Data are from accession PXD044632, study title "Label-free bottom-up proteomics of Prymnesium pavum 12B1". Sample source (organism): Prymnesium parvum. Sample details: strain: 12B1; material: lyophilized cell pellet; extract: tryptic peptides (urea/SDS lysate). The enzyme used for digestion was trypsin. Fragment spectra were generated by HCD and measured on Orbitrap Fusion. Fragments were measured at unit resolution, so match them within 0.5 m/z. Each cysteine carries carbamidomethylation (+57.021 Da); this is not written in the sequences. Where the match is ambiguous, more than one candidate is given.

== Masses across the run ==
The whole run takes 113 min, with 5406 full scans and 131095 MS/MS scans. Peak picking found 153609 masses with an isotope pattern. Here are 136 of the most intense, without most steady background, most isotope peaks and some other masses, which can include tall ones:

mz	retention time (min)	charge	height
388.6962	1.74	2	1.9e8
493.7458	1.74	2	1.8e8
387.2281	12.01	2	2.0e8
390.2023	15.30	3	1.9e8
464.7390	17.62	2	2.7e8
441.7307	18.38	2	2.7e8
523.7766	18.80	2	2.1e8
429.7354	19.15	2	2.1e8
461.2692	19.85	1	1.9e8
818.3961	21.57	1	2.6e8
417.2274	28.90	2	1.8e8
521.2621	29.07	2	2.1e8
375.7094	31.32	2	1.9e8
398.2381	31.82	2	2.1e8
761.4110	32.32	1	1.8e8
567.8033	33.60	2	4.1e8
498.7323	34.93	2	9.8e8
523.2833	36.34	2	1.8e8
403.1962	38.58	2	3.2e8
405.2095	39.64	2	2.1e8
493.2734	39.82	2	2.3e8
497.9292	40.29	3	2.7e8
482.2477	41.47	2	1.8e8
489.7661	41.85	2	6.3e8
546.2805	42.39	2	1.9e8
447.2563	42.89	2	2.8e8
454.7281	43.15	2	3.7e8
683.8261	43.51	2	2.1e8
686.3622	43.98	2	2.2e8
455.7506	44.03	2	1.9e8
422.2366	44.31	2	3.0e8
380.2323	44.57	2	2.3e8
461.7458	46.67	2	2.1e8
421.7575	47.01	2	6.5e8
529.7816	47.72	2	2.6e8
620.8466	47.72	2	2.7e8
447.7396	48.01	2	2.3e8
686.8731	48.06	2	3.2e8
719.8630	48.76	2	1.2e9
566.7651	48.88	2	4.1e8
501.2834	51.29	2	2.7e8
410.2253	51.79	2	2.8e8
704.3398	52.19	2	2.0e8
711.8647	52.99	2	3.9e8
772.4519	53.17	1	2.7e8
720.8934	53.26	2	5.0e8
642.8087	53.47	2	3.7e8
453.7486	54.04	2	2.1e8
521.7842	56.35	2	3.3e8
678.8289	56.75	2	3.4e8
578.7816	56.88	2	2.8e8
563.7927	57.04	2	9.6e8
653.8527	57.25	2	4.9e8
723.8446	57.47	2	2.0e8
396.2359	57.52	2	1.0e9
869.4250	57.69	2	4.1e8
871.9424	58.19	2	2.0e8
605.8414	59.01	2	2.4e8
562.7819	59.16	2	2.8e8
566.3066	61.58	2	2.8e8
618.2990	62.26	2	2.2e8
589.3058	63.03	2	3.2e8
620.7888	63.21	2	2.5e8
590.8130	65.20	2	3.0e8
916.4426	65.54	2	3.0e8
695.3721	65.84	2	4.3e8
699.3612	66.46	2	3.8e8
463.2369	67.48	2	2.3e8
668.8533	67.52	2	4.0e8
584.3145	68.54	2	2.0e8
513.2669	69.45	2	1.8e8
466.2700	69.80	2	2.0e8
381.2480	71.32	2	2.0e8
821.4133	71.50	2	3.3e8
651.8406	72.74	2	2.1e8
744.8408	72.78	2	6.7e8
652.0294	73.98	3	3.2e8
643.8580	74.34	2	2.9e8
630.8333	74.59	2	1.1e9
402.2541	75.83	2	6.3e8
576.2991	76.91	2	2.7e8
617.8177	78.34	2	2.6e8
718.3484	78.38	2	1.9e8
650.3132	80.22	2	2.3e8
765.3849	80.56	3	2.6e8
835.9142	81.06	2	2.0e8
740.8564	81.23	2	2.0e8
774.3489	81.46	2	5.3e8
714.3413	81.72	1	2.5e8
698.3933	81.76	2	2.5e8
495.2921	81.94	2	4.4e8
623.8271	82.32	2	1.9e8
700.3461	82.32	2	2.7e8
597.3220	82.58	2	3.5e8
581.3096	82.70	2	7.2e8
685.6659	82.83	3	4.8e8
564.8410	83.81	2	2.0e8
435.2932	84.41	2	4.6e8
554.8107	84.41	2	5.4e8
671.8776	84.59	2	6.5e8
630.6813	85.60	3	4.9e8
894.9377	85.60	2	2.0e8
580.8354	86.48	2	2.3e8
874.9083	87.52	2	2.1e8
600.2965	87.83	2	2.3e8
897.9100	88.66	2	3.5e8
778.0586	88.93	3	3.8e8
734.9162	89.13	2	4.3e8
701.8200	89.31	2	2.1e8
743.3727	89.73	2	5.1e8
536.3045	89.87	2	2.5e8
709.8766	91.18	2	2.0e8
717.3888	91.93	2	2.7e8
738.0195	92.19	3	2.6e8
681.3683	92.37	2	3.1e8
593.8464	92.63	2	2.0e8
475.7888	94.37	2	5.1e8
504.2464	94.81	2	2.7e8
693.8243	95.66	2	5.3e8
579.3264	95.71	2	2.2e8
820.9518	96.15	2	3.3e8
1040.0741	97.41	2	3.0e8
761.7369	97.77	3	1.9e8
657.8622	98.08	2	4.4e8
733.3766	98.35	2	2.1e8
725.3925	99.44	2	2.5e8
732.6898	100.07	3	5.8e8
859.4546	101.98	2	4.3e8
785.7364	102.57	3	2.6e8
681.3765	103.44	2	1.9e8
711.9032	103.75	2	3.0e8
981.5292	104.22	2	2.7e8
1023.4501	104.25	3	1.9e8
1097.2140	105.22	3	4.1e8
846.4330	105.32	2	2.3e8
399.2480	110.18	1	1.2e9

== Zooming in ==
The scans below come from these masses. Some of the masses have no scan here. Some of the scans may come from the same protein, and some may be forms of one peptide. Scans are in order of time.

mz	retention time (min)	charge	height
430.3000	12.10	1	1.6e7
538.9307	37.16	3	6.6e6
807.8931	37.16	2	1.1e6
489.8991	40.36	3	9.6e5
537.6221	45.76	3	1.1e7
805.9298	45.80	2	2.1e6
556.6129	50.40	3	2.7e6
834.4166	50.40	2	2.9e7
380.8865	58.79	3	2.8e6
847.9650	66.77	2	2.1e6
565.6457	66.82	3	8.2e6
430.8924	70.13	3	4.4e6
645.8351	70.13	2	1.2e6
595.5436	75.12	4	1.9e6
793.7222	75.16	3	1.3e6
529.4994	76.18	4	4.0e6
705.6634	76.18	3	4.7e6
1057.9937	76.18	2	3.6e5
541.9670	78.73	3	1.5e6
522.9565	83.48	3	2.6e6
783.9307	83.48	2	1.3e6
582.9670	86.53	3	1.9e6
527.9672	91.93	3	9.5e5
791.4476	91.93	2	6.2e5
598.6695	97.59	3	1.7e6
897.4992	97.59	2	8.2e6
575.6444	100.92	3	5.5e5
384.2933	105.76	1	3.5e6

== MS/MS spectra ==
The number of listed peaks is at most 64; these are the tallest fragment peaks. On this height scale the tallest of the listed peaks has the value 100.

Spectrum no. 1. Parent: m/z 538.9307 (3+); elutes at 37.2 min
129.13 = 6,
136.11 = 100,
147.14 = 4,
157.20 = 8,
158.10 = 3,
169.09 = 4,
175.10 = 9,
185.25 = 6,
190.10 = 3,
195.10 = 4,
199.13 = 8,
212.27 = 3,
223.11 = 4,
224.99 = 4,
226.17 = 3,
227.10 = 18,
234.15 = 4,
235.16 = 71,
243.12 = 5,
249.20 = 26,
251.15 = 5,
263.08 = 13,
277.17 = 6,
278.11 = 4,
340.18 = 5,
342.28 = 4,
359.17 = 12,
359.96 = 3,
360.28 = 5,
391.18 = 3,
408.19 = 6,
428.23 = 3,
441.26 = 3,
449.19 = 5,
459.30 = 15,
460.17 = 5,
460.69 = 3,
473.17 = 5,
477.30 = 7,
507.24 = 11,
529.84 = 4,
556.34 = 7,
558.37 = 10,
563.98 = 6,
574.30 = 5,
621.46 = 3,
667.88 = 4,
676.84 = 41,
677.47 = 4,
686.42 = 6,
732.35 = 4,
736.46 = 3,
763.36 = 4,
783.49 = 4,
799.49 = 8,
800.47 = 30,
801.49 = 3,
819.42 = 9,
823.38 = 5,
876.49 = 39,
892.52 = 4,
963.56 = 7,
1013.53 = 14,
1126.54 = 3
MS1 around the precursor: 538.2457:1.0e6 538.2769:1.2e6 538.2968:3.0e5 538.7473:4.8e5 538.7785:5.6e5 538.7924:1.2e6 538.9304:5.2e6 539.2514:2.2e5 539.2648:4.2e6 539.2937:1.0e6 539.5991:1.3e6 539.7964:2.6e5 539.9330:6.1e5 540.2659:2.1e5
Peak annotations: 175.10 is y1 +R, 359.17 is y3 +PS, 473.17 is y4 +N, 574.30 is y5 +T, 732.35 is y7 +GT, 819.42 is y8 +S, 876.49 is y9 +G, 1013.53 is y10 +H, 507.24 is y10++, 1126.54 is y11 +L, 563.98 is y11++, 676.84 is y13++ +PE, 263.08 is b2 +YV, 157.20 is y1-H2O, 556.34 is y5-H2O, 235.16 is a2, 136.11 is imm(Y)
Best match: YVPELHGSGTTNPSR
Confidence: 0.99
From: PBP domain-containing protein (AB1Y20_002553, A0AB34J9D1)

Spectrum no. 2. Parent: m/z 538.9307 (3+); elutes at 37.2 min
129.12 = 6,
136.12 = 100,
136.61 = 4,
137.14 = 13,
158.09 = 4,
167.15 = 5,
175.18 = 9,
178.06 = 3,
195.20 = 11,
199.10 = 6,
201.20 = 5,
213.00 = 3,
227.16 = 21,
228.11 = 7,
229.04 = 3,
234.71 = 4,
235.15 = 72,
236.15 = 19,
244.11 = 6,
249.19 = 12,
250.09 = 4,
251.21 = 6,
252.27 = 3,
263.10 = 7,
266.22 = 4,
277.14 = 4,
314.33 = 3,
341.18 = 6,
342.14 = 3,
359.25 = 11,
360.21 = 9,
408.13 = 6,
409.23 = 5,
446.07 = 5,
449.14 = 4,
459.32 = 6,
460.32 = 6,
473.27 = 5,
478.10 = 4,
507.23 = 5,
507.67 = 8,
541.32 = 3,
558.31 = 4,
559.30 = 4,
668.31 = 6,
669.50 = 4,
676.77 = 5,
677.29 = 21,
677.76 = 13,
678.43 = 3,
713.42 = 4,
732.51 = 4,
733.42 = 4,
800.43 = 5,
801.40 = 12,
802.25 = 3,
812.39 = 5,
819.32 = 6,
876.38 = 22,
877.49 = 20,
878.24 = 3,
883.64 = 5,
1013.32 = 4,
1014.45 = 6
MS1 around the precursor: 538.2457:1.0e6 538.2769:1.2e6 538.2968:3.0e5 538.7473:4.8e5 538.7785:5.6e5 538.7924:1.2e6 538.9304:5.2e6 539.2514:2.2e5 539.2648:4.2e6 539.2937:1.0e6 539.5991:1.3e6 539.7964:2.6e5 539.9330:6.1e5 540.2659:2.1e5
Same precursor as scan 1 and at about the same time. The peaks in common include that scan's b2, y1, y3, y4, y7, y8, y9 and y10++.
Peak annotations: 175.18 is y1 +R, 359.25 is y3 +PS, 473.27 is y4 +N, 732.51 is y7 +GTT, 819.32 is y8 +S, 876.38 is y9 +G, 507.23 is y10++ +H, 263.10 is b2 +YV, 677.76 is b13++, 158.09 is y1-NH3, 244.11 is y2-H2O, 341.18 is y3-H2O, 801.40 is y8-H2O, 235.15 is a2, 136.12 is imm(Y), 802.25 is y8-H2O M+1
Best match: YVPELHGSGTTNPSR
Confidence: 0.99
From: PBP domain-containing protein (AB1Y20_002553, A0AB34J9D1)

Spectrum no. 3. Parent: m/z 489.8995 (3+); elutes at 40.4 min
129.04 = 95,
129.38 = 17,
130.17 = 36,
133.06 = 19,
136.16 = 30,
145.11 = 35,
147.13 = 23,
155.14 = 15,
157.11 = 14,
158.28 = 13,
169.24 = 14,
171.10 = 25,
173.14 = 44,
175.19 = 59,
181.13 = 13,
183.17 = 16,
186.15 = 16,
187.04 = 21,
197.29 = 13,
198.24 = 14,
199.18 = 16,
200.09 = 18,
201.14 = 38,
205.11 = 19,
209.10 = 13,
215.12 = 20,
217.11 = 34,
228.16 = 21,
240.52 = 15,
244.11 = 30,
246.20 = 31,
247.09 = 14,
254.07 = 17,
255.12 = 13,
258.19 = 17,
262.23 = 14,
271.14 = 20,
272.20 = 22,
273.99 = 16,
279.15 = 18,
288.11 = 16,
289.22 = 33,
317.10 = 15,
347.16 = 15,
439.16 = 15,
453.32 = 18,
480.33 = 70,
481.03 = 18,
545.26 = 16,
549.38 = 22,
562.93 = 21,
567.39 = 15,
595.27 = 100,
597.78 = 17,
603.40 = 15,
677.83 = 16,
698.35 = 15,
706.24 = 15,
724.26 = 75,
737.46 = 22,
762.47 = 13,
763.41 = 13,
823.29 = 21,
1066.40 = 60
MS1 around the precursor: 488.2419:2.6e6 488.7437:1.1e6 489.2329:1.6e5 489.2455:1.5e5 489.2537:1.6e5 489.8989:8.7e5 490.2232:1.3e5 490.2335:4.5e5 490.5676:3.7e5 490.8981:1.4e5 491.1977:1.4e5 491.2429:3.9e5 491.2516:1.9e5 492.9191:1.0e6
Peak annotations: 175.19 is y1 +R, 246.20 is y2 +A, 317.10 is y3 +A, 480.33 is y4 +Y, 595.27 is y5 +D, 724.26 is y6 +E, 823.29 is y7 +V, 1066.40 is y9 +DQ, 597.78 is y10++ +K, 677.83 is y11++ +C, 273.99 is b2 +IC, 157.11 is y1-H2O, 228.16 is y2-H2O, 567.39 is b9-H2O++, 136.16 is imm(Y)
Best match: ICKDQVEDYAAR
Confidence: 0.99
From: methionine synthase (AB1Y20_000608, A0AB34K906)

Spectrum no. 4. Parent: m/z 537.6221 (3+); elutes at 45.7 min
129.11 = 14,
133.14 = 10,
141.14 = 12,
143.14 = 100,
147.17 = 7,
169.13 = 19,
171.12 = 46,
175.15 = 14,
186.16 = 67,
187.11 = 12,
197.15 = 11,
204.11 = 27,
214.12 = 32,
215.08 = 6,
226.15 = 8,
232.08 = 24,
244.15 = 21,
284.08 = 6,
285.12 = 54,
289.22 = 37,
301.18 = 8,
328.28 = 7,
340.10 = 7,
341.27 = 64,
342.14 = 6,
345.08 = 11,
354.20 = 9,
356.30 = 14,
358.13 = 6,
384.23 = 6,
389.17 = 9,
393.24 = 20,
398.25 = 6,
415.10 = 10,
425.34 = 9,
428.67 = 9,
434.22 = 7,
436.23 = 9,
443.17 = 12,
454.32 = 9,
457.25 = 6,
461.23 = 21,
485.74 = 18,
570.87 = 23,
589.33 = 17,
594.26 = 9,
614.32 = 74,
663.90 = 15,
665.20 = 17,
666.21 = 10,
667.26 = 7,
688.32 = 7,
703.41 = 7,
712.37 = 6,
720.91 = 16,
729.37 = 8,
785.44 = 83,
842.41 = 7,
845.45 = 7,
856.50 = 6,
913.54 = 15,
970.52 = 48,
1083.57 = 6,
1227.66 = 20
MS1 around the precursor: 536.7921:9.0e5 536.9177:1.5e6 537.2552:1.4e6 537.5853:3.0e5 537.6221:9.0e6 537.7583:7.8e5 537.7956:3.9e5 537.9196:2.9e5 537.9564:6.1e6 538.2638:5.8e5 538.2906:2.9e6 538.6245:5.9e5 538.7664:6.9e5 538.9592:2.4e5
Peak annotations: 175.15 is y1 +R, 232.08 is y2 +G, 289.22 is y3 +G, 461.23 is y5 +GD, 589.33 is y6 +K, 688.32 is y7 +V, 785.44 is y8 +P, 393.24 is y8++, 856.50 is y9 +A, 428.67 is y9++, 913.54 is y10 +G, 457.25 is y10++, 970.52 is y11 +G, 485.74 is y11++, 1083.57 is y12 +L, 570.87 is y13++ +G, 1227.66 is y14 +S, 614.32 is y14++, 663.90 is y15++ +V, 720.91 is y16++ +N, 171.12 is b2 +AV, 285.12 is b3 +N, 384.23 is b4 +V, 214.12 is y2-H2O, 143.14 is a2, 443.17 is y15+++ or y5-H2O
Best match: AVNVSGLGGAPVKGDGGR
Confidence: 0.99
From: CSD domain-containing protein (AB1Y20_005265, A0AB34J5C2)

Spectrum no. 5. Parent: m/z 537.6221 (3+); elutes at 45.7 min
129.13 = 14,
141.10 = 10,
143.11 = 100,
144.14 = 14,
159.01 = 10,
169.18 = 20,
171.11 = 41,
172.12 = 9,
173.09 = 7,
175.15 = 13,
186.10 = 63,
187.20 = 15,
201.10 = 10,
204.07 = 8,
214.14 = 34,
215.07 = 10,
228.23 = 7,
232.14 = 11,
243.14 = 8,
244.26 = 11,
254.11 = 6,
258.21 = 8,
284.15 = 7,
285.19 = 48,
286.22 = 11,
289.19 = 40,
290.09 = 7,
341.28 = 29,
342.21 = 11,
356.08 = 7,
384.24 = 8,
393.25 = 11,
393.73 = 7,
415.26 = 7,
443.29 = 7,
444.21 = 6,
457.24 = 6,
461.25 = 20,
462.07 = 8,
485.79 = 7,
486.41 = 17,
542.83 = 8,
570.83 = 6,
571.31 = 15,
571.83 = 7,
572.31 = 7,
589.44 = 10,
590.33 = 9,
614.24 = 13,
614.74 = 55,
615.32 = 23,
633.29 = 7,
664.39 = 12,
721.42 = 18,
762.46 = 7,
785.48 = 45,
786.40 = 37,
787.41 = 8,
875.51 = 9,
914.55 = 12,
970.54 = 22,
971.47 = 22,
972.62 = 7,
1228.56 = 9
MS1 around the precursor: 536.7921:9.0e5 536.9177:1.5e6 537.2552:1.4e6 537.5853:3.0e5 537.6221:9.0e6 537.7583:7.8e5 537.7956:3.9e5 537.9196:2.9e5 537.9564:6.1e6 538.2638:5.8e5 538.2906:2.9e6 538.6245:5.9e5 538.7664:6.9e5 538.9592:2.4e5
The same precursor as scan 4 and at about the same time. Recurring here: that scan's y6, y8, y8++, y10++, y11, y11++, y13++ and y14++.
Peak annotations: 175.15 is y1 +R, 232.14 is y2 +G, 289.19 is y3 +G, 461.25 is y5 +GD, 589.44 is y6 +K, 785.48 is y8 +PV, 393.25 is y8++, 457.24 is y10++ +GA, 970.54 is y11 +G, 485.79 is y11++, 570.83 is y13++ +GL, 614.74 is y14++ +S, 171.11 is b2 +AV, 285.19 is b3 +N, 384.24 is b4 +V, 214.14 is y2-H2O, 143.11 is a2, 462.07 is y5 M+1
Best match: AVNVSGLGGAPVKGDGGR
Confidence: 0.99
From: CSD domain-containing protein (AB1Y20_005265, A0AB34J5C2)

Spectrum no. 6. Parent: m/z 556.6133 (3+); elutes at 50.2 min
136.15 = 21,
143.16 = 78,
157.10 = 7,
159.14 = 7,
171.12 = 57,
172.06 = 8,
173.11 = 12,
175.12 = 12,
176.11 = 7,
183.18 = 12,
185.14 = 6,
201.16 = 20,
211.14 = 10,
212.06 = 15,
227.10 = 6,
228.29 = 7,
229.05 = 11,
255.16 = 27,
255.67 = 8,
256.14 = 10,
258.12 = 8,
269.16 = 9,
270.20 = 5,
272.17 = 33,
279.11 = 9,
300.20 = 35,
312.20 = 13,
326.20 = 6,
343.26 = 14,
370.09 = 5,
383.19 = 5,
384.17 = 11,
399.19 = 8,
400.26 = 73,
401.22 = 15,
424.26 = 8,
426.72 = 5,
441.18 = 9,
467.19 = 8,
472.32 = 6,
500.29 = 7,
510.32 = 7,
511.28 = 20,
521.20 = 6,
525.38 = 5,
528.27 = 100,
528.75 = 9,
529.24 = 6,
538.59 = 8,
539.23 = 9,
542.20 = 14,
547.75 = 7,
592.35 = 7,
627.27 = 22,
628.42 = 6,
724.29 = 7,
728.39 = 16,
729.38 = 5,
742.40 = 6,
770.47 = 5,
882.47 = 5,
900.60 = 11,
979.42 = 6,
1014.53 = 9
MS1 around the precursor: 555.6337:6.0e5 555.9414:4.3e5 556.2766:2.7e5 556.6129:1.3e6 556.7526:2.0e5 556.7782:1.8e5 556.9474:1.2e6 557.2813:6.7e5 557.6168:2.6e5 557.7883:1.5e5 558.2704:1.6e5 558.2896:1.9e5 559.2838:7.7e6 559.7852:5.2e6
Peak annotations: 175.12 is y1 +R, 272.17 is y2 +P, 343.26 is y3 +A, 400.26 is y4 +G, 528.27 is y5 +Q, 627.27 is y6 +V, 728.39 is y7 +T, 900.60 is y9 +GD, 1014.53 is y10 +N, 171.12 is b2 +AV, 300.20 is b3 +E, 399.19 is b4 +V, 500.29 is b5 +T, 279.11 is b6++ +G, 521.20 is b11++, 157.10 is y1-H2O, 255.16 is y2-NH3, 326.20 is y3-NH3, 383.19 is y4-NH3, 510.32 is y5-H2O, 511.28 is y5-NH3, 882.47 is y9-H2O, 539.23 is b6-H2O, 143.16 is a2, 472.32 is a5, 401.22 is y4 M+1, 628.42 is y6 M+1, 729.38 is y7 M+1
Best match: AVEVTGPNGDTVQGAPR
Confidence: 0.99
From: CSD domain-containing protein (AB1Y20_005265, A0AB34J5C2)

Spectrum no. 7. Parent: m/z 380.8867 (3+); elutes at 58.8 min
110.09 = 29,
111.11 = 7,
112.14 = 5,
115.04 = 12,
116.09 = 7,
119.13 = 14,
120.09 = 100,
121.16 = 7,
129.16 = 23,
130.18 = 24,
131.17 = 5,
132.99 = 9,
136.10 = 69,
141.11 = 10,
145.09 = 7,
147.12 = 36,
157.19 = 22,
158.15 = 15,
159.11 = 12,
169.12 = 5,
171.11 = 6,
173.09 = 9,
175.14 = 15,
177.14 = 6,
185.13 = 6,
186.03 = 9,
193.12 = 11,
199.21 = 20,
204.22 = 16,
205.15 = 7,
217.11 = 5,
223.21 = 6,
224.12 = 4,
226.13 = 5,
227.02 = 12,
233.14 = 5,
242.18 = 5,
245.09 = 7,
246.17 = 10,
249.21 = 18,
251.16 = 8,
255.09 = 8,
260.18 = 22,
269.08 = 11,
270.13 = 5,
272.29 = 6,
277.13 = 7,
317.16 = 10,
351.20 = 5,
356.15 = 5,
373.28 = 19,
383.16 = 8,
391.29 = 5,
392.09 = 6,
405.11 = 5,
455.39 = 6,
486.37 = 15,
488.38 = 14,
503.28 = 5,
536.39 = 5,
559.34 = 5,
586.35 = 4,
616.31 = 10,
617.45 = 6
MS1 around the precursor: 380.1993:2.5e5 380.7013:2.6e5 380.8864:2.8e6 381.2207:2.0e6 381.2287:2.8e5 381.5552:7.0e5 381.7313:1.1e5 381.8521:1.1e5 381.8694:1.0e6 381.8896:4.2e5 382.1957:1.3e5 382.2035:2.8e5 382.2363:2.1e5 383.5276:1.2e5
Peak annotations: none
Best match: not identified

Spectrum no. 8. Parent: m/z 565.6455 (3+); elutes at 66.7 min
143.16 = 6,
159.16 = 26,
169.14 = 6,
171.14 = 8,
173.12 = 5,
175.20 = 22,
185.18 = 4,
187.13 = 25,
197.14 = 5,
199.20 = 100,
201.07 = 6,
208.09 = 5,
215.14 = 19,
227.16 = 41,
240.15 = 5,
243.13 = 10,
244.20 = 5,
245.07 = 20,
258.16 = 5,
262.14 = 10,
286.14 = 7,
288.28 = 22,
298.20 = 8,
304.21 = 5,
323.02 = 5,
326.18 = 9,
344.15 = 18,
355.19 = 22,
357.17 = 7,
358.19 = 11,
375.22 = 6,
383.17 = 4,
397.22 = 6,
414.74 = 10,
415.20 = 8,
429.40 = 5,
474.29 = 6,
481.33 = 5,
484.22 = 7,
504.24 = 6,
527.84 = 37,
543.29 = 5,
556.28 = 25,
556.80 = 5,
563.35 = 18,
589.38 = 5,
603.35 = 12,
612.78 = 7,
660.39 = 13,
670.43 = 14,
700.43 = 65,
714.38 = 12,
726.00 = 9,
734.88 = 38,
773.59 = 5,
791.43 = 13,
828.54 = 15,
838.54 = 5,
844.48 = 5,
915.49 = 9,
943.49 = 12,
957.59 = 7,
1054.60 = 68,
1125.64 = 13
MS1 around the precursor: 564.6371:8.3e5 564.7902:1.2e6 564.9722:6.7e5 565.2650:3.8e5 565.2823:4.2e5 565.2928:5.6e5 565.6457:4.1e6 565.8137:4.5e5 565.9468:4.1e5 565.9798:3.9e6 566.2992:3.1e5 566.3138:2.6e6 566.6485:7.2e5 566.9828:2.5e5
Peak annotations: 175.20 is y1 +R, 288.28 is y2 +I, 504.24 is y4 +SE, 603.35 is y5 +V, 700.43 is y6 +P, 828.54 is y7 +K, 414.74 is y7++, 957.59 is y8 +E, 1054.60 is y9 +P, 527.84 is y9++, 1125.64 is y10 +A, 563.35 is y10++, 612.78 is y11++ +V, 670.43 is y12++ +D, 734.88 is y13++ +E, 791.43 is y14++ +L, 227.16 is b2 +LL, 726.00 is y13-H2O++, 199.20 is a2
Best match: LLEDVAPEKPVSEIR
Confidence: 0.98
From: Calmodulin (AB1Y20_001329, A0AB34KD48)

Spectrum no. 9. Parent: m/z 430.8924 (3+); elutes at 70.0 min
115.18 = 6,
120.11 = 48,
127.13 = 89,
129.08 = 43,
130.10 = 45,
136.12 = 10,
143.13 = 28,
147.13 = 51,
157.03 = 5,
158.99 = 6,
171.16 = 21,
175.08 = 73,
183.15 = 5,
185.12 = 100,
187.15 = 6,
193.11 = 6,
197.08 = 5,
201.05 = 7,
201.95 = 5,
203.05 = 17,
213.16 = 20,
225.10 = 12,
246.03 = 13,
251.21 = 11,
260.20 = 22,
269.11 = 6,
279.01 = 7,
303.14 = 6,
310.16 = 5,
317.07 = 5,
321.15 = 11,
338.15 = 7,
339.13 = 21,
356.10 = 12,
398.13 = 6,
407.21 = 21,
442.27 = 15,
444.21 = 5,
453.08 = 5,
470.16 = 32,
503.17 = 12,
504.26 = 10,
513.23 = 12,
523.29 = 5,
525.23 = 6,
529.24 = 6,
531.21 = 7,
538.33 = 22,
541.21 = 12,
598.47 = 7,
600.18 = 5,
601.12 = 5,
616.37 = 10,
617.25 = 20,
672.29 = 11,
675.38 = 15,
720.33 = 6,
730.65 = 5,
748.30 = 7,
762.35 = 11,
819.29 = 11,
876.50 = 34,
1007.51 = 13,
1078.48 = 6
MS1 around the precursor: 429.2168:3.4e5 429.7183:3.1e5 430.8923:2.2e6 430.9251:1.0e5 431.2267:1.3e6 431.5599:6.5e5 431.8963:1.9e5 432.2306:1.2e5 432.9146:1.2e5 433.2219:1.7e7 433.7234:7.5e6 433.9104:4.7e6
Peak annotations: 147.13 is y1 +K, 260.20 is y2 +L, 407.21 is y3 +F, 538.33 is y4 +M, 675.38 is y5 +H, 338.15 is y5++, 762.35 is y6 +S, 876.50 is y7 +N, 1007.51 is y8 +M, 1078.48 is y9 +A, 213.16 is b2 +IV, 529.24 is b5 +AMN, 616.37 is b6 +S, 129.08 is y1-H2O, 130.10 is y1-NH3, 185.12 is a2, 120.11 is imm(F)
Best match: IVAMNSHMFLK
Confidence: 0.99
From: rRNA 2'-O-methyltransferase fibrillarin (AB1Y20_006430, A0AB34J2Q3)

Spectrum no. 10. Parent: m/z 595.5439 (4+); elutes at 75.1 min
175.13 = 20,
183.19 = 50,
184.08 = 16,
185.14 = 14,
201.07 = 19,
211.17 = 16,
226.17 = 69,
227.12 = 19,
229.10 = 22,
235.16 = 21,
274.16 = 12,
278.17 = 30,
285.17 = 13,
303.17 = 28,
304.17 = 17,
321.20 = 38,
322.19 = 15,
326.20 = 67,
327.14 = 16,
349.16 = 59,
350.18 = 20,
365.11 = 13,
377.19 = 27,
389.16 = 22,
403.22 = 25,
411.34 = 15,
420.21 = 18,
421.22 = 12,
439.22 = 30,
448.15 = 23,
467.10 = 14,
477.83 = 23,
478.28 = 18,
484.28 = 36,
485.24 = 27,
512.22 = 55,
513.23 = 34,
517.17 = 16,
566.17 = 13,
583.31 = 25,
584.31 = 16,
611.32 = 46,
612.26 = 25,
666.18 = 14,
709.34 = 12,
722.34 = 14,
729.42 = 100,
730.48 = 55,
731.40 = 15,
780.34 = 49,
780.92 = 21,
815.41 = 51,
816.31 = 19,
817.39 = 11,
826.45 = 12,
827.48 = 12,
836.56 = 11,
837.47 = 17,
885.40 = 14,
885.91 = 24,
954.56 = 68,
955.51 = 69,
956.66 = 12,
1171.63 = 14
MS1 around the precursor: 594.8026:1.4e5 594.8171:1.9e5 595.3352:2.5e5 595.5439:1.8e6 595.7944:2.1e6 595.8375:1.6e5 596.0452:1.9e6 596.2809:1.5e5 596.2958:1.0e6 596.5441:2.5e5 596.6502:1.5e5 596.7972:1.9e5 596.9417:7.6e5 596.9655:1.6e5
Peak annotations: 303.17 is y2 +RK, 729.42 is y6, 954.56 is y8 +PK, 477.83 is y8++, 666.18 is y11++ +CTD, 722.34 is y12++ +L, 780.34 is y13++ +D, 836.56 is y14++ +I, 278.17 is b3 +YGG, 349.16 is b4 +A, 512.22 is b5 +Y, 611.32 is b6 +V, 285.17 is y2-H2O, 827.48 is y14-H2O++, 321.20 is a4, 484.28 is a5, 583.31 is a6, 350.18 is b4 M+1, 730.48 is y6 M+1
Best match: YGGAYVPIDLCTDPKPDVDRK
Confidence: 0.99
From: Ubiquinol-cytochrome C reductase hinge domain-containing protein (AB1Y20_020335, A0AB34JTB6)

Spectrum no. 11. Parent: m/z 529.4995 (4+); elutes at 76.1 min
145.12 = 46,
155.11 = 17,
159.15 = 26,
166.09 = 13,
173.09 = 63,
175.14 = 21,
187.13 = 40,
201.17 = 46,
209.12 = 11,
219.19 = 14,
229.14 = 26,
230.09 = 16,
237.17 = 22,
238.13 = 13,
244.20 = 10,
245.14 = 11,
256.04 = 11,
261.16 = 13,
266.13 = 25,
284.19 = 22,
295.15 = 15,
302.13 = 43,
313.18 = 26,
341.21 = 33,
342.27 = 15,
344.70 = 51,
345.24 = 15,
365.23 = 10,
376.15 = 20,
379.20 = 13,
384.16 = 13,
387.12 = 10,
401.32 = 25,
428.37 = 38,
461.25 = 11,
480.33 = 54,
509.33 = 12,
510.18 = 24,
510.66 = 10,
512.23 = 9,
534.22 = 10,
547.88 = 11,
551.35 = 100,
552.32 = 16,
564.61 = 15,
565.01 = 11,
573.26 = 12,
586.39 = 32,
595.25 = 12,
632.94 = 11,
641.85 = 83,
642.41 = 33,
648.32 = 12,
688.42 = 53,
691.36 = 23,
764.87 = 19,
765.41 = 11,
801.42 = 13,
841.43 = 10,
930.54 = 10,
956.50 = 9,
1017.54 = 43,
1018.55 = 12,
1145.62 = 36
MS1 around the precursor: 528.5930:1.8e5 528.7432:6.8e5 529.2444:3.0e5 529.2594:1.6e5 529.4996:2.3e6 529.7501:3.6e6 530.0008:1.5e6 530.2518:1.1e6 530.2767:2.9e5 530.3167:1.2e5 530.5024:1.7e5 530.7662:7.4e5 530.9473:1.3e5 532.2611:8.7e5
Peak annotations: 175.14 is y1 +R, 379.20 is y3 +GF, 480.33 is y4 +T, 551.35 is y5 +A, 688.42 is y6 +H, 344.70 is y6++, 801.42 is y7 +I, 401.32 is y7++, 930.54 is y8 +E, 1017.54 is y9 +S, 509.33 is y9++, 1145.62 is y10 +Q, 573.26 is y10++, 641.85 is y11++ +H, 428.37 is y11+++, 691.36 is y12++ +V, 764.87 is y13++ +F, 586.39 is y15+++ +DL, 173.09 is b2 +GD, 155.11 is b2-H2O, 341.21 is b4-H2O, 145.12 is a2, 552.32 is y5 M+1, 1018.55 is y9 M+1
Best match: GDGEDLFVHQSEIHATGFR
Confidence: 0.99
From: CSD domain-containing protein (AB1Y20_005265, A0AB34J5C2)

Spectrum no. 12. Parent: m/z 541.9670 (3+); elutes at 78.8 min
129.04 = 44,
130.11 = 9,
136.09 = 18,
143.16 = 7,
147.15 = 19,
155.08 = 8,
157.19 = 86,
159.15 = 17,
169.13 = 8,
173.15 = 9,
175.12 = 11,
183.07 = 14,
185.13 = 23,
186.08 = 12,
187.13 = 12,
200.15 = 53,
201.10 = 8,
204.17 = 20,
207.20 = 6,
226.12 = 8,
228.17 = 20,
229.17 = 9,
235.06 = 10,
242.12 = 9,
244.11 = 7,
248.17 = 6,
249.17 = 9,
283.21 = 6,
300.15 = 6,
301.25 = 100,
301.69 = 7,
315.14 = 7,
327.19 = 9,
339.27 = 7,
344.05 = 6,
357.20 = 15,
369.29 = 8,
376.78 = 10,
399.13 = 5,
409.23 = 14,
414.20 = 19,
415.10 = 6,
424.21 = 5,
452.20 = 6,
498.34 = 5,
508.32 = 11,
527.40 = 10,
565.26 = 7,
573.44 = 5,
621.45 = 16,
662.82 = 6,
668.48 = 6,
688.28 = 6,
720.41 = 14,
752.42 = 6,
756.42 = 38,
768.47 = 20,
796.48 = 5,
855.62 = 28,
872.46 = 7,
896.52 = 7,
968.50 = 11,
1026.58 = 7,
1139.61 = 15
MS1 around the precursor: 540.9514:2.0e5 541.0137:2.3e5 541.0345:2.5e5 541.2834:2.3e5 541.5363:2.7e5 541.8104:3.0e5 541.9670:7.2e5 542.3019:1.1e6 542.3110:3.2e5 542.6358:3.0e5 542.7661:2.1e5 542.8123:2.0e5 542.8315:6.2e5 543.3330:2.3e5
Peak annotations: 147.15 is y1 +K, 204.17 is y2 +G, 301.25 is y3 +P, 414.20 is y4 +L, 527.40 is y5 +L, 752.42 is y7 +PQ, 376.78 is y7++, 968.50 is y9 +DT, 720.41 is y13++, 185.13 is b2 +AL, 300.15 is b3 +D, 872.46 is b8, 129.04 is y1-H2O, 283.21 is y3-H2O, 157.19 is a2
Best match: ALDDLKDTPQLLPGK
Confidence: 0.99
From: protein disulfide-isomerase (AB1Y20_015103, A0AB34K0D5)

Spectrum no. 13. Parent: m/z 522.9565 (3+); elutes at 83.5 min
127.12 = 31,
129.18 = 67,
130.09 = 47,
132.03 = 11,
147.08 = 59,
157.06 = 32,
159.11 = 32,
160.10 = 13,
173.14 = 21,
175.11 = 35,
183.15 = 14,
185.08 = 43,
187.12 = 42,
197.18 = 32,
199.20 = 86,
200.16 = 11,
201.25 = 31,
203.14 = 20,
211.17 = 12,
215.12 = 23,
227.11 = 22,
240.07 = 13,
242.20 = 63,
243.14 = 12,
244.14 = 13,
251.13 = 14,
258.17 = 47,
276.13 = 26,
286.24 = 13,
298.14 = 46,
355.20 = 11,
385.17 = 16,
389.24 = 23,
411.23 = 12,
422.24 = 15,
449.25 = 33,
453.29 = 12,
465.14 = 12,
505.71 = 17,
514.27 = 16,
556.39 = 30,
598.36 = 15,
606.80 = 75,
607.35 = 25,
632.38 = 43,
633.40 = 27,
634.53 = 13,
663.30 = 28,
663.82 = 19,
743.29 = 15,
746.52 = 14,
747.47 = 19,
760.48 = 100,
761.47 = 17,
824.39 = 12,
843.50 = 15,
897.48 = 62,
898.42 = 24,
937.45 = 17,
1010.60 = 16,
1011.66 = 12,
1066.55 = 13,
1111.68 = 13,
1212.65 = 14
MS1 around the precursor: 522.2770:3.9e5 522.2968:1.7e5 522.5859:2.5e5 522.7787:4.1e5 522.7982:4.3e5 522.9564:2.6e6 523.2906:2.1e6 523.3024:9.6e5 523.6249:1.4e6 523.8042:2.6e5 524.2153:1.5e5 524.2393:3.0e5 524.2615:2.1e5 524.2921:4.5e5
Peak annotations: 147.08 is y1 +K, 276.13 is y2 +E, 389.24 is y3 +L, 632.38 is y5 +GW, 760.48 is y6 +Q, 897.48 is y7 +H, 449.25 is y7++, 1010.60 is y8 +L, 505.71 is y8++, 1111.68 is y9 +T, 556.39 is y9++, 1212.65 is y10 +T, 606.80 is y10++, 663.30 is y11++ +I, 242.20 is b3 +GAL, 355.20 is b4 +I, 746.52 is y13-H2O++, 129.18 is b2 or y1-H2O, 159.11 is imm(W), 761.47 is y6 M+1, 898.42 is y7 M+1, 1011.66 is y8 M+1
Best match: GALITTLHQGWLEK
Confidence: 0.99
From: Calmodulin (AB1Y20_001329, A0AB34KD48)

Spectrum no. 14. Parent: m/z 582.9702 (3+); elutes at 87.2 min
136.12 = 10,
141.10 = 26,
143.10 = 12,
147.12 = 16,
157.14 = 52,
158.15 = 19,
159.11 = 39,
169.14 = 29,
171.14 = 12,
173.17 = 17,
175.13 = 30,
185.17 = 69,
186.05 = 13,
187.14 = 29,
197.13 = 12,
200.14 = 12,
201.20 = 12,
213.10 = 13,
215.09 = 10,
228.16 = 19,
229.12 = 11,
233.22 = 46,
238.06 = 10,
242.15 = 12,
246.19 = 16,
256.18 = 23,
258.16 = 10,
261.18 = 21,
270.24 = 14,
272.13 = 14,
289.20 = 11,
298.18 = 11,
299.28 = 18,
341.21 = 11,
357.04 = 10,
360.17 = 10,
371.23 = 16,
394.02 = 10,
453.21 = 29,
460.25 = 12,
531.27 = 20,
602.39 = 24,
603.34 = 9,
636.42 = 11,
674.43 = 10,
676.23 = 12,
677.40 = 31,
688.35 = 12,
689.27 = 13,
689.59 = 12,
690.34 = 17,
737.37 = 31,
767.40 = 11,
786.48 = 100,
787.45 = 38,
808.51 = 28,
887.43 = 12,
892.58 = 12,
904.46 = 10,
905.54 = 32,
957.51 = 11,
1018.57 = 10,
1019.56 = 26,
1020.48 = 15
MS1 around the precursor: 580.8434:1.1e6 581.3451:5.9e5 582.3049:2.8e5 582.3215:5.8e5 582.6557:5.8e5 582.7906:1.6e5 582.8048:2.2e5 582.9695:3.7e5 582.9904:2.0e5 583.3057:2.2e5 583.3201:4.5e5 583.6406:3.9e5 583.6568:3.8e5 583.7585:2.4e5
Peak annotations: 175.13 is y1 +R, 246.19 is y2 +A, 460.25 is y4 +TL, 531.27 is y5 +A, 602.39 is y6 +A, 786.48 is y8 +PS, 394.02 is y8++, 887.43 is y9 +T, 187.14 is b2 +GE, 157.14 is y1-H2O, 228.16 is y2-H2O, 341.21 is y3-H2O, 159.11 is a2, 603.34 is y6 M+1, 787.45 is y8 M+1
Best match: GETTMINLTPSAATLAR
Confidence: 0.99
From: Calmodulin (AB1Y20_001329, A0AB34KD48)

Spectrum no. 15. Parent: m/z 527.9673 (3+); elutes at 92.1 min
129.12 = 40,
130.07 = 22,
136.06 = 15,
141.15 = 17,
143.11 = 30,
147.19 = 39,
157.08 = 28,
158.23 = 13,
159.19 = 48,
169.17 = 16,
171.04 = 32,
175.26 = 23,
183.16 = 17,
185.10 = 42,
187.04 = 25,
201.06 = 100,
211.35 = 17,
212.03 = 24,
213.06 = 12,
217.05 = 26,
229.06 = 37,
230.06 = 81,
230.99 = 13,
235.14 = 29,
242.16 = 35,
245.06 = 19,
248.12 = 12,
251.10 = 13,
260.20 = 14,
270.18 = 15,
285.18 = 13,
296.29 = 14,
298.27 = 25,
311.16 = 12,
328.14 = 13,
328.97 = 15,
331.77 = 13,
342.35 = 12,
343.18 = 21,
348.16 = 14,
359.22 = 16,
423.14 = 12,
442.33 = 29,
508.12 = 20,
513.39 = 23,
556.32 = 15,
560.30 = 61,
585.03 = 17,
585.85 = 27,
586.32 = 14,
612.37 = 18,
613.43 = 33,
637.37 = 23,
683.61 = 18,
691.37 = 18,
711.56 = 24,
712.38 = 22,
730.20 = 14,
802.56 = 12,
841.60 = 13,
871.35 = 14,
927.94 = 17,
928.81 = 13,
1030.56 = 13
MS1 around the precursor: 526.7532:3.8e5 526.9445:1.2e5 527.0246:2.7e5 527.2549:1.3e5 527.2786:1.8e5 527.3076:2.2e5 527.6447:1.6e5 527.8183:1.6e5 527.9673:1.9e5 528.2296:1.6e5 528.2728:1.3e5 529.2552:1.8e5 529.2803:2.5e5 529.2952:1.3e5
Peak annotations: 147.19 is y1 +K, 201.06 is y3++ +RP, 513.39 is y4 +L, 612.37 is y5 +V, 711.56 is y6 +V, 585.03 is y11++, 230.06 is b2 +DN, 343.18 is b3 +L, 871.35 is b9, 129.12 is y1-H2O, 212.03 is b2-H2O, 556.32 is y10++ or a6
Best match: DNLAGLASEVVLRPK
Confidence: 0.99
From: Protein translocase subunit SecA (AB1Y20_022758, A0AB34JJY2)

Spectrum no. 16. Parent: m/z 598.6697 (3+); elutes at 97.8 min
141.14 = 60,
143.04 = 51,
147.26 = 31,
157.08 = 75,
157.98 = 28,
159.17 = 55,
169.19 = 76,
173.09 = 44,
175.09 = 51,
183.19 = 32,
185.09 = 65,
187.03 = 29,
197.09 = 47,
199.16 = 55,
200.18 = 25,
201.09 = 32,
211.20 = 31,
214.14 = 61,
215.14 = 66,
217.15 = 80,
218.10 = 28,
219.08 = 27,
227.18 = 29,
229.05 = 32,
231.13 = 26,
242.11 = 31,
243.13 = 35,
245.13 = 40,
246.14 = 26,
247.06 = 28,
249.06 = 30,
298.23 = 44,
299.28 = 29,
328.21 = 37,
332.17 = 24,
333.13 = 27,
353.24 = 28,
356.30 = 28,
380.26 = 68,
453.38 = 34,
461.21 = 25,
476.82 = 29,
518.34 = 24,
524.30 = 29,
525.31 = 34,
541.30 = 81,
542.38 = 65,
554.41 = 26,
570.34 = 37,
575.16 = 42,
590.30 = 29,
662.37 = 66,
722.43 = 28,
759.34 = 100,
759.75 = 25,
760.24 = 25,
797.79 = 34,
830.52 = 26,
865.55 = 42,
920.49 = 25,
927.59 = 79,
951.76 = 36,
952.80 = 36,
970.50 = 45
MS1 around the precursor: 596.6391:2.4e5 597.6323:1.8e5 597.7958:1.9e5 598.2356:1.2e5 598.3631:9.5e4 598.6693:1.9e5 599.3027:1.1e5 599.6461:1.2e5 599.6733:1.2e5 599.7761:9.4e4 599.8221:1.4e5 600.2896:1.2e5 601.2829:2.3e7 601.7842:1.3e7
Peak annotations: 147.26 is y1 +K, 461.21 is y5, 231.13 is y5++, 518.34 is y6 +G, 575.16 is y7 +G, 662.37 is y8 +S, 759.34 is y9 +P, 380.26 is y9++, 830.52 is y10 +A, 927.59 is y11 +P, 243.13 is b2 +EI, 356.30 is b3 +L, 570.34 is b5 +DV, 215.14 is a2, 328.21 is a3
Best match: EILDVILAPAPSGGSGVAK
Confidence: 0.99
From: NAD(P) transhydrogenase, mitochondrial (AB1Y20_001722, A0AB34K939)

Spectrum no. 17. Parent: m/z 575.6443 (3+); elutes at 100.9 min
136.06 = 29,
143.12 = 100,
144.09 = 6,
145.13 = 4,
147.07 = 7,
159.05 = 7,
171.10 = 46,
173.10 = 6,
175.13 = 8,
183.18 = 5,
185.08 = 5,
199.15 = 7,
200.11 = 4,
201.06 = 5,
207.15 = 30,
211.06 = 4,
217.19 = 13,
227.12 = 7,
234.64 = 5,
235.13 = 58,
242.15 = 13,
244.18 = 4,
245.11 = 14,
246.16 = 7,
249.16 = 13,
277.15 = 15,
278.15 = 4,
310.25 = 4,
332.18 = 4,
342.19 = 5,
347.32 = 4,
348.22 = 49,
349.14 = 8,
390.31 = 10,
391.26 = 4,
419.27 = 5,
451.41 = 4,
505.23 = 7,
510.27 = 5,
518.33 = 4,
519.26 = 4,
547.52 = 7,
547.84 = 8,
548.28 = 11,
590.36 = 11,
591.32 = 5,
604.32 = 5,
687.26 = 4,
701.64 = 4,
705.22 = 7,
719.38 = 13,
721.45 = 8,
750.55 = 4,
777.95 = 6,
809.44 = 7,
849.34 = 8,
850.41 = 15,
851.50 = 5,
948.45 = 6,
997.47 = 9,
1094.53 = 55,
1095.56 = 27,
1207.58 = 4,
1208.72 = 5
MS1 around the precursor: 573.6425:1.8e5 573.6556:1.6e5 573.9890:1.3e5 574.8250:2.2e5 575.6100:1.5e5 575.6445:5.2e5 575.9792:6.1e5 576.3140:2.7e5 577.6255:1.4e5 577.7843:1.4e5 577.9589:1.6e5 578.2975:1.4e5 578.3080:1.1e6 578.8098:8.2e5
Peak annotations: 147.07 is y1 +K, 850.41 is y7, 997.47 is y8 +F, 1094.53 is y9 +P, 548.28 is y9++, 1207.58 is y10 +L, 604.32 is y10++, 777.95 is y13++ +AYL, 171.10 is b2 +AV, 242.15 is b3 +A, 518.33 is b5 +YL, 143.12 is a2, 136.06 is imm(Y), 851.50 is y7 M+1, 1095.56 is y9 M+1
Best match: AVAYLLPFM[+15.9949]EAEKVK
Confidence: 0.95
From: methionine synthase (AB1Y20_000608, A0AB34K906)

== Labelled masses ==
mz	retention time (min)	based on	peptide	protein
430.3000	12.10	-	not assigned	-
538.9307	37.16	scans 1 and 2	YVPELHGSGTTNPSR	PBP domain-containing protein (A0AB34J9D1)
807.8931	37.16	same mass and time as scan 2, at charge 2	YVPELHGSGTTNPSR	PBP domain-containing protein (A0AB34J9D1)
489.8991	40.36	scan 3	ICKDQVEDYAAR	methionine synthase (A0AB34K906)
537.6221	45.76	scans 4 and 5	AVNVSGLGGAPVKGDGGR	CSD domain-containing protein (A0AB34J5C2)
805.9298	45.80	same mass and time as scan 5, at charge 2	AVNVSGLGGAPVKGDGGR	CSD domain-containing protein (A0AB34J5C2)
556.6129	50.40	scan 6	AVEVTGPNGDTVQGAPR	CSD domain-containing protein (A0AB34J5C2)
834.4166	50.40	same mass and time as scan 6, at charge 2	AVEVTGPNGDTVQGAPR	CSD domain-containing protein (A0AB34J5C2)
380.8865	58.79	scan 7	not assigned	-
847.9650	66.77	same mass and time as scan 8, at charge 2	LLEDVAPEKPVSEIR	Calmodulin (A0AB34KD48)
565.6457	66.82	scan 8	LLEDVAPEKPVSEIR	Calmodulin (A0AB34KD48)
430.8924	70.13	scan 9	IVAMNSHMFLK	rRNA 2'-O-methyltransferase fibrillarin (A0AB34J2Q3)
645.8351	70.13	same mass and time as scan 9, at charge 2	IVAMNSHMFLK	rRNA 2'-O-methyltransferase fibrillarin (A0AB34J2Q3)
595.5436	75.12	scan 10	YGGAYVPIDLCTDPKPDVDRK	Ubiquinol-cytochrome C reductase hinge domain-containing protein (A0AB34JTB6)
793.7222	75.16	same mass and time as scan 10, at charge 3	YGGAYVPIDLCTDPKPDVDRK	Ubiquinol-cytochrome C reductase hinge domain-containing protein (A0AB34JTB6)
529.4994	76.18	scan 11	GDGEDLFVHQSEIHATGFR	CSD domain-containing protein (A0AB34J5C2)
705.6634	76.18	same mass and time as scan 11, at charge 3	GDGEDLFVHQSEIHATGFR	CSD domain-containing protein (A0AB34J5C2)
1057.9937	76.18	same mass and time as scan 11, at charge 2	GDGEDLFVHQSEIHATGFR	CSD domain-containing protein (A0AB34J5C2)
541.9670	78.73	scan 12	ALDDLKDTPQLLPGK	protein disulfide-isomerase (A0AB34K0D5)
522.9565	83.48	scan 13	GALITTLHQGWLEK	Calmodulin (A0AB34KD48)
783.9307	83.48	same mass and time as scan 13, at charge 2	GALITTLHQGWLEK	Calmodulin (A0AB34KD48)
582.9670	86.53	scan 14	GETTMINLTPSAATLAR	Calmodulin (A0AB34KD48)
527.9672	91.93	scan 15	DNLAGLASEVVLRPK	Protein translocase subunit SecA (A0AB34JJY2)
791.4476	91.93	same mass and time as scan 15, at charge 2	DNLAGLASEVVLRPK	Protein translocase subunit SecA (A0AB34JJY2)
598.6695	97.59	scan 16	EILDVILAPAPSGGSGVAK	NAD(P) transhydrogenase, mitochondrial (A0AB34K939)
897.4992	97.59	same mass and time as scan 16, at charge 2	EILDVILAPAPSGGSGVAK	NAD(P) transhydrogenase, mitochondrial (A0AB34K939)
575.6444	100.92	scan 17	AVAYLLPFM[+15.9949]EAEKVK	methionine synthase (A0AB34K906)
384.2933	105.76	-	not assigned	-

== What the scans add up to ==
- Scans 3 and 17: 2 peptides of methionine synthase (AB1Y20_000608, A0AB34K906). These scans cover residues 820-834 and 1308-1319 of its 1341 residues.
- Scans 4, 5, 6 and 11: 3 peptides of CSD domain-containing protein (AB1Y20_005265, A0AB34J5C2). These scans cover residues 64-81, 123-141 and 162-178 of its 190 residues.
- Scans 8, 13 and 14: 3 peptides of Calmodulin (AB1Y20_001329, A0AB34KD48). These scans cover residues 377-393, 1337-1350 and 1564-1578 of its 1949 residues.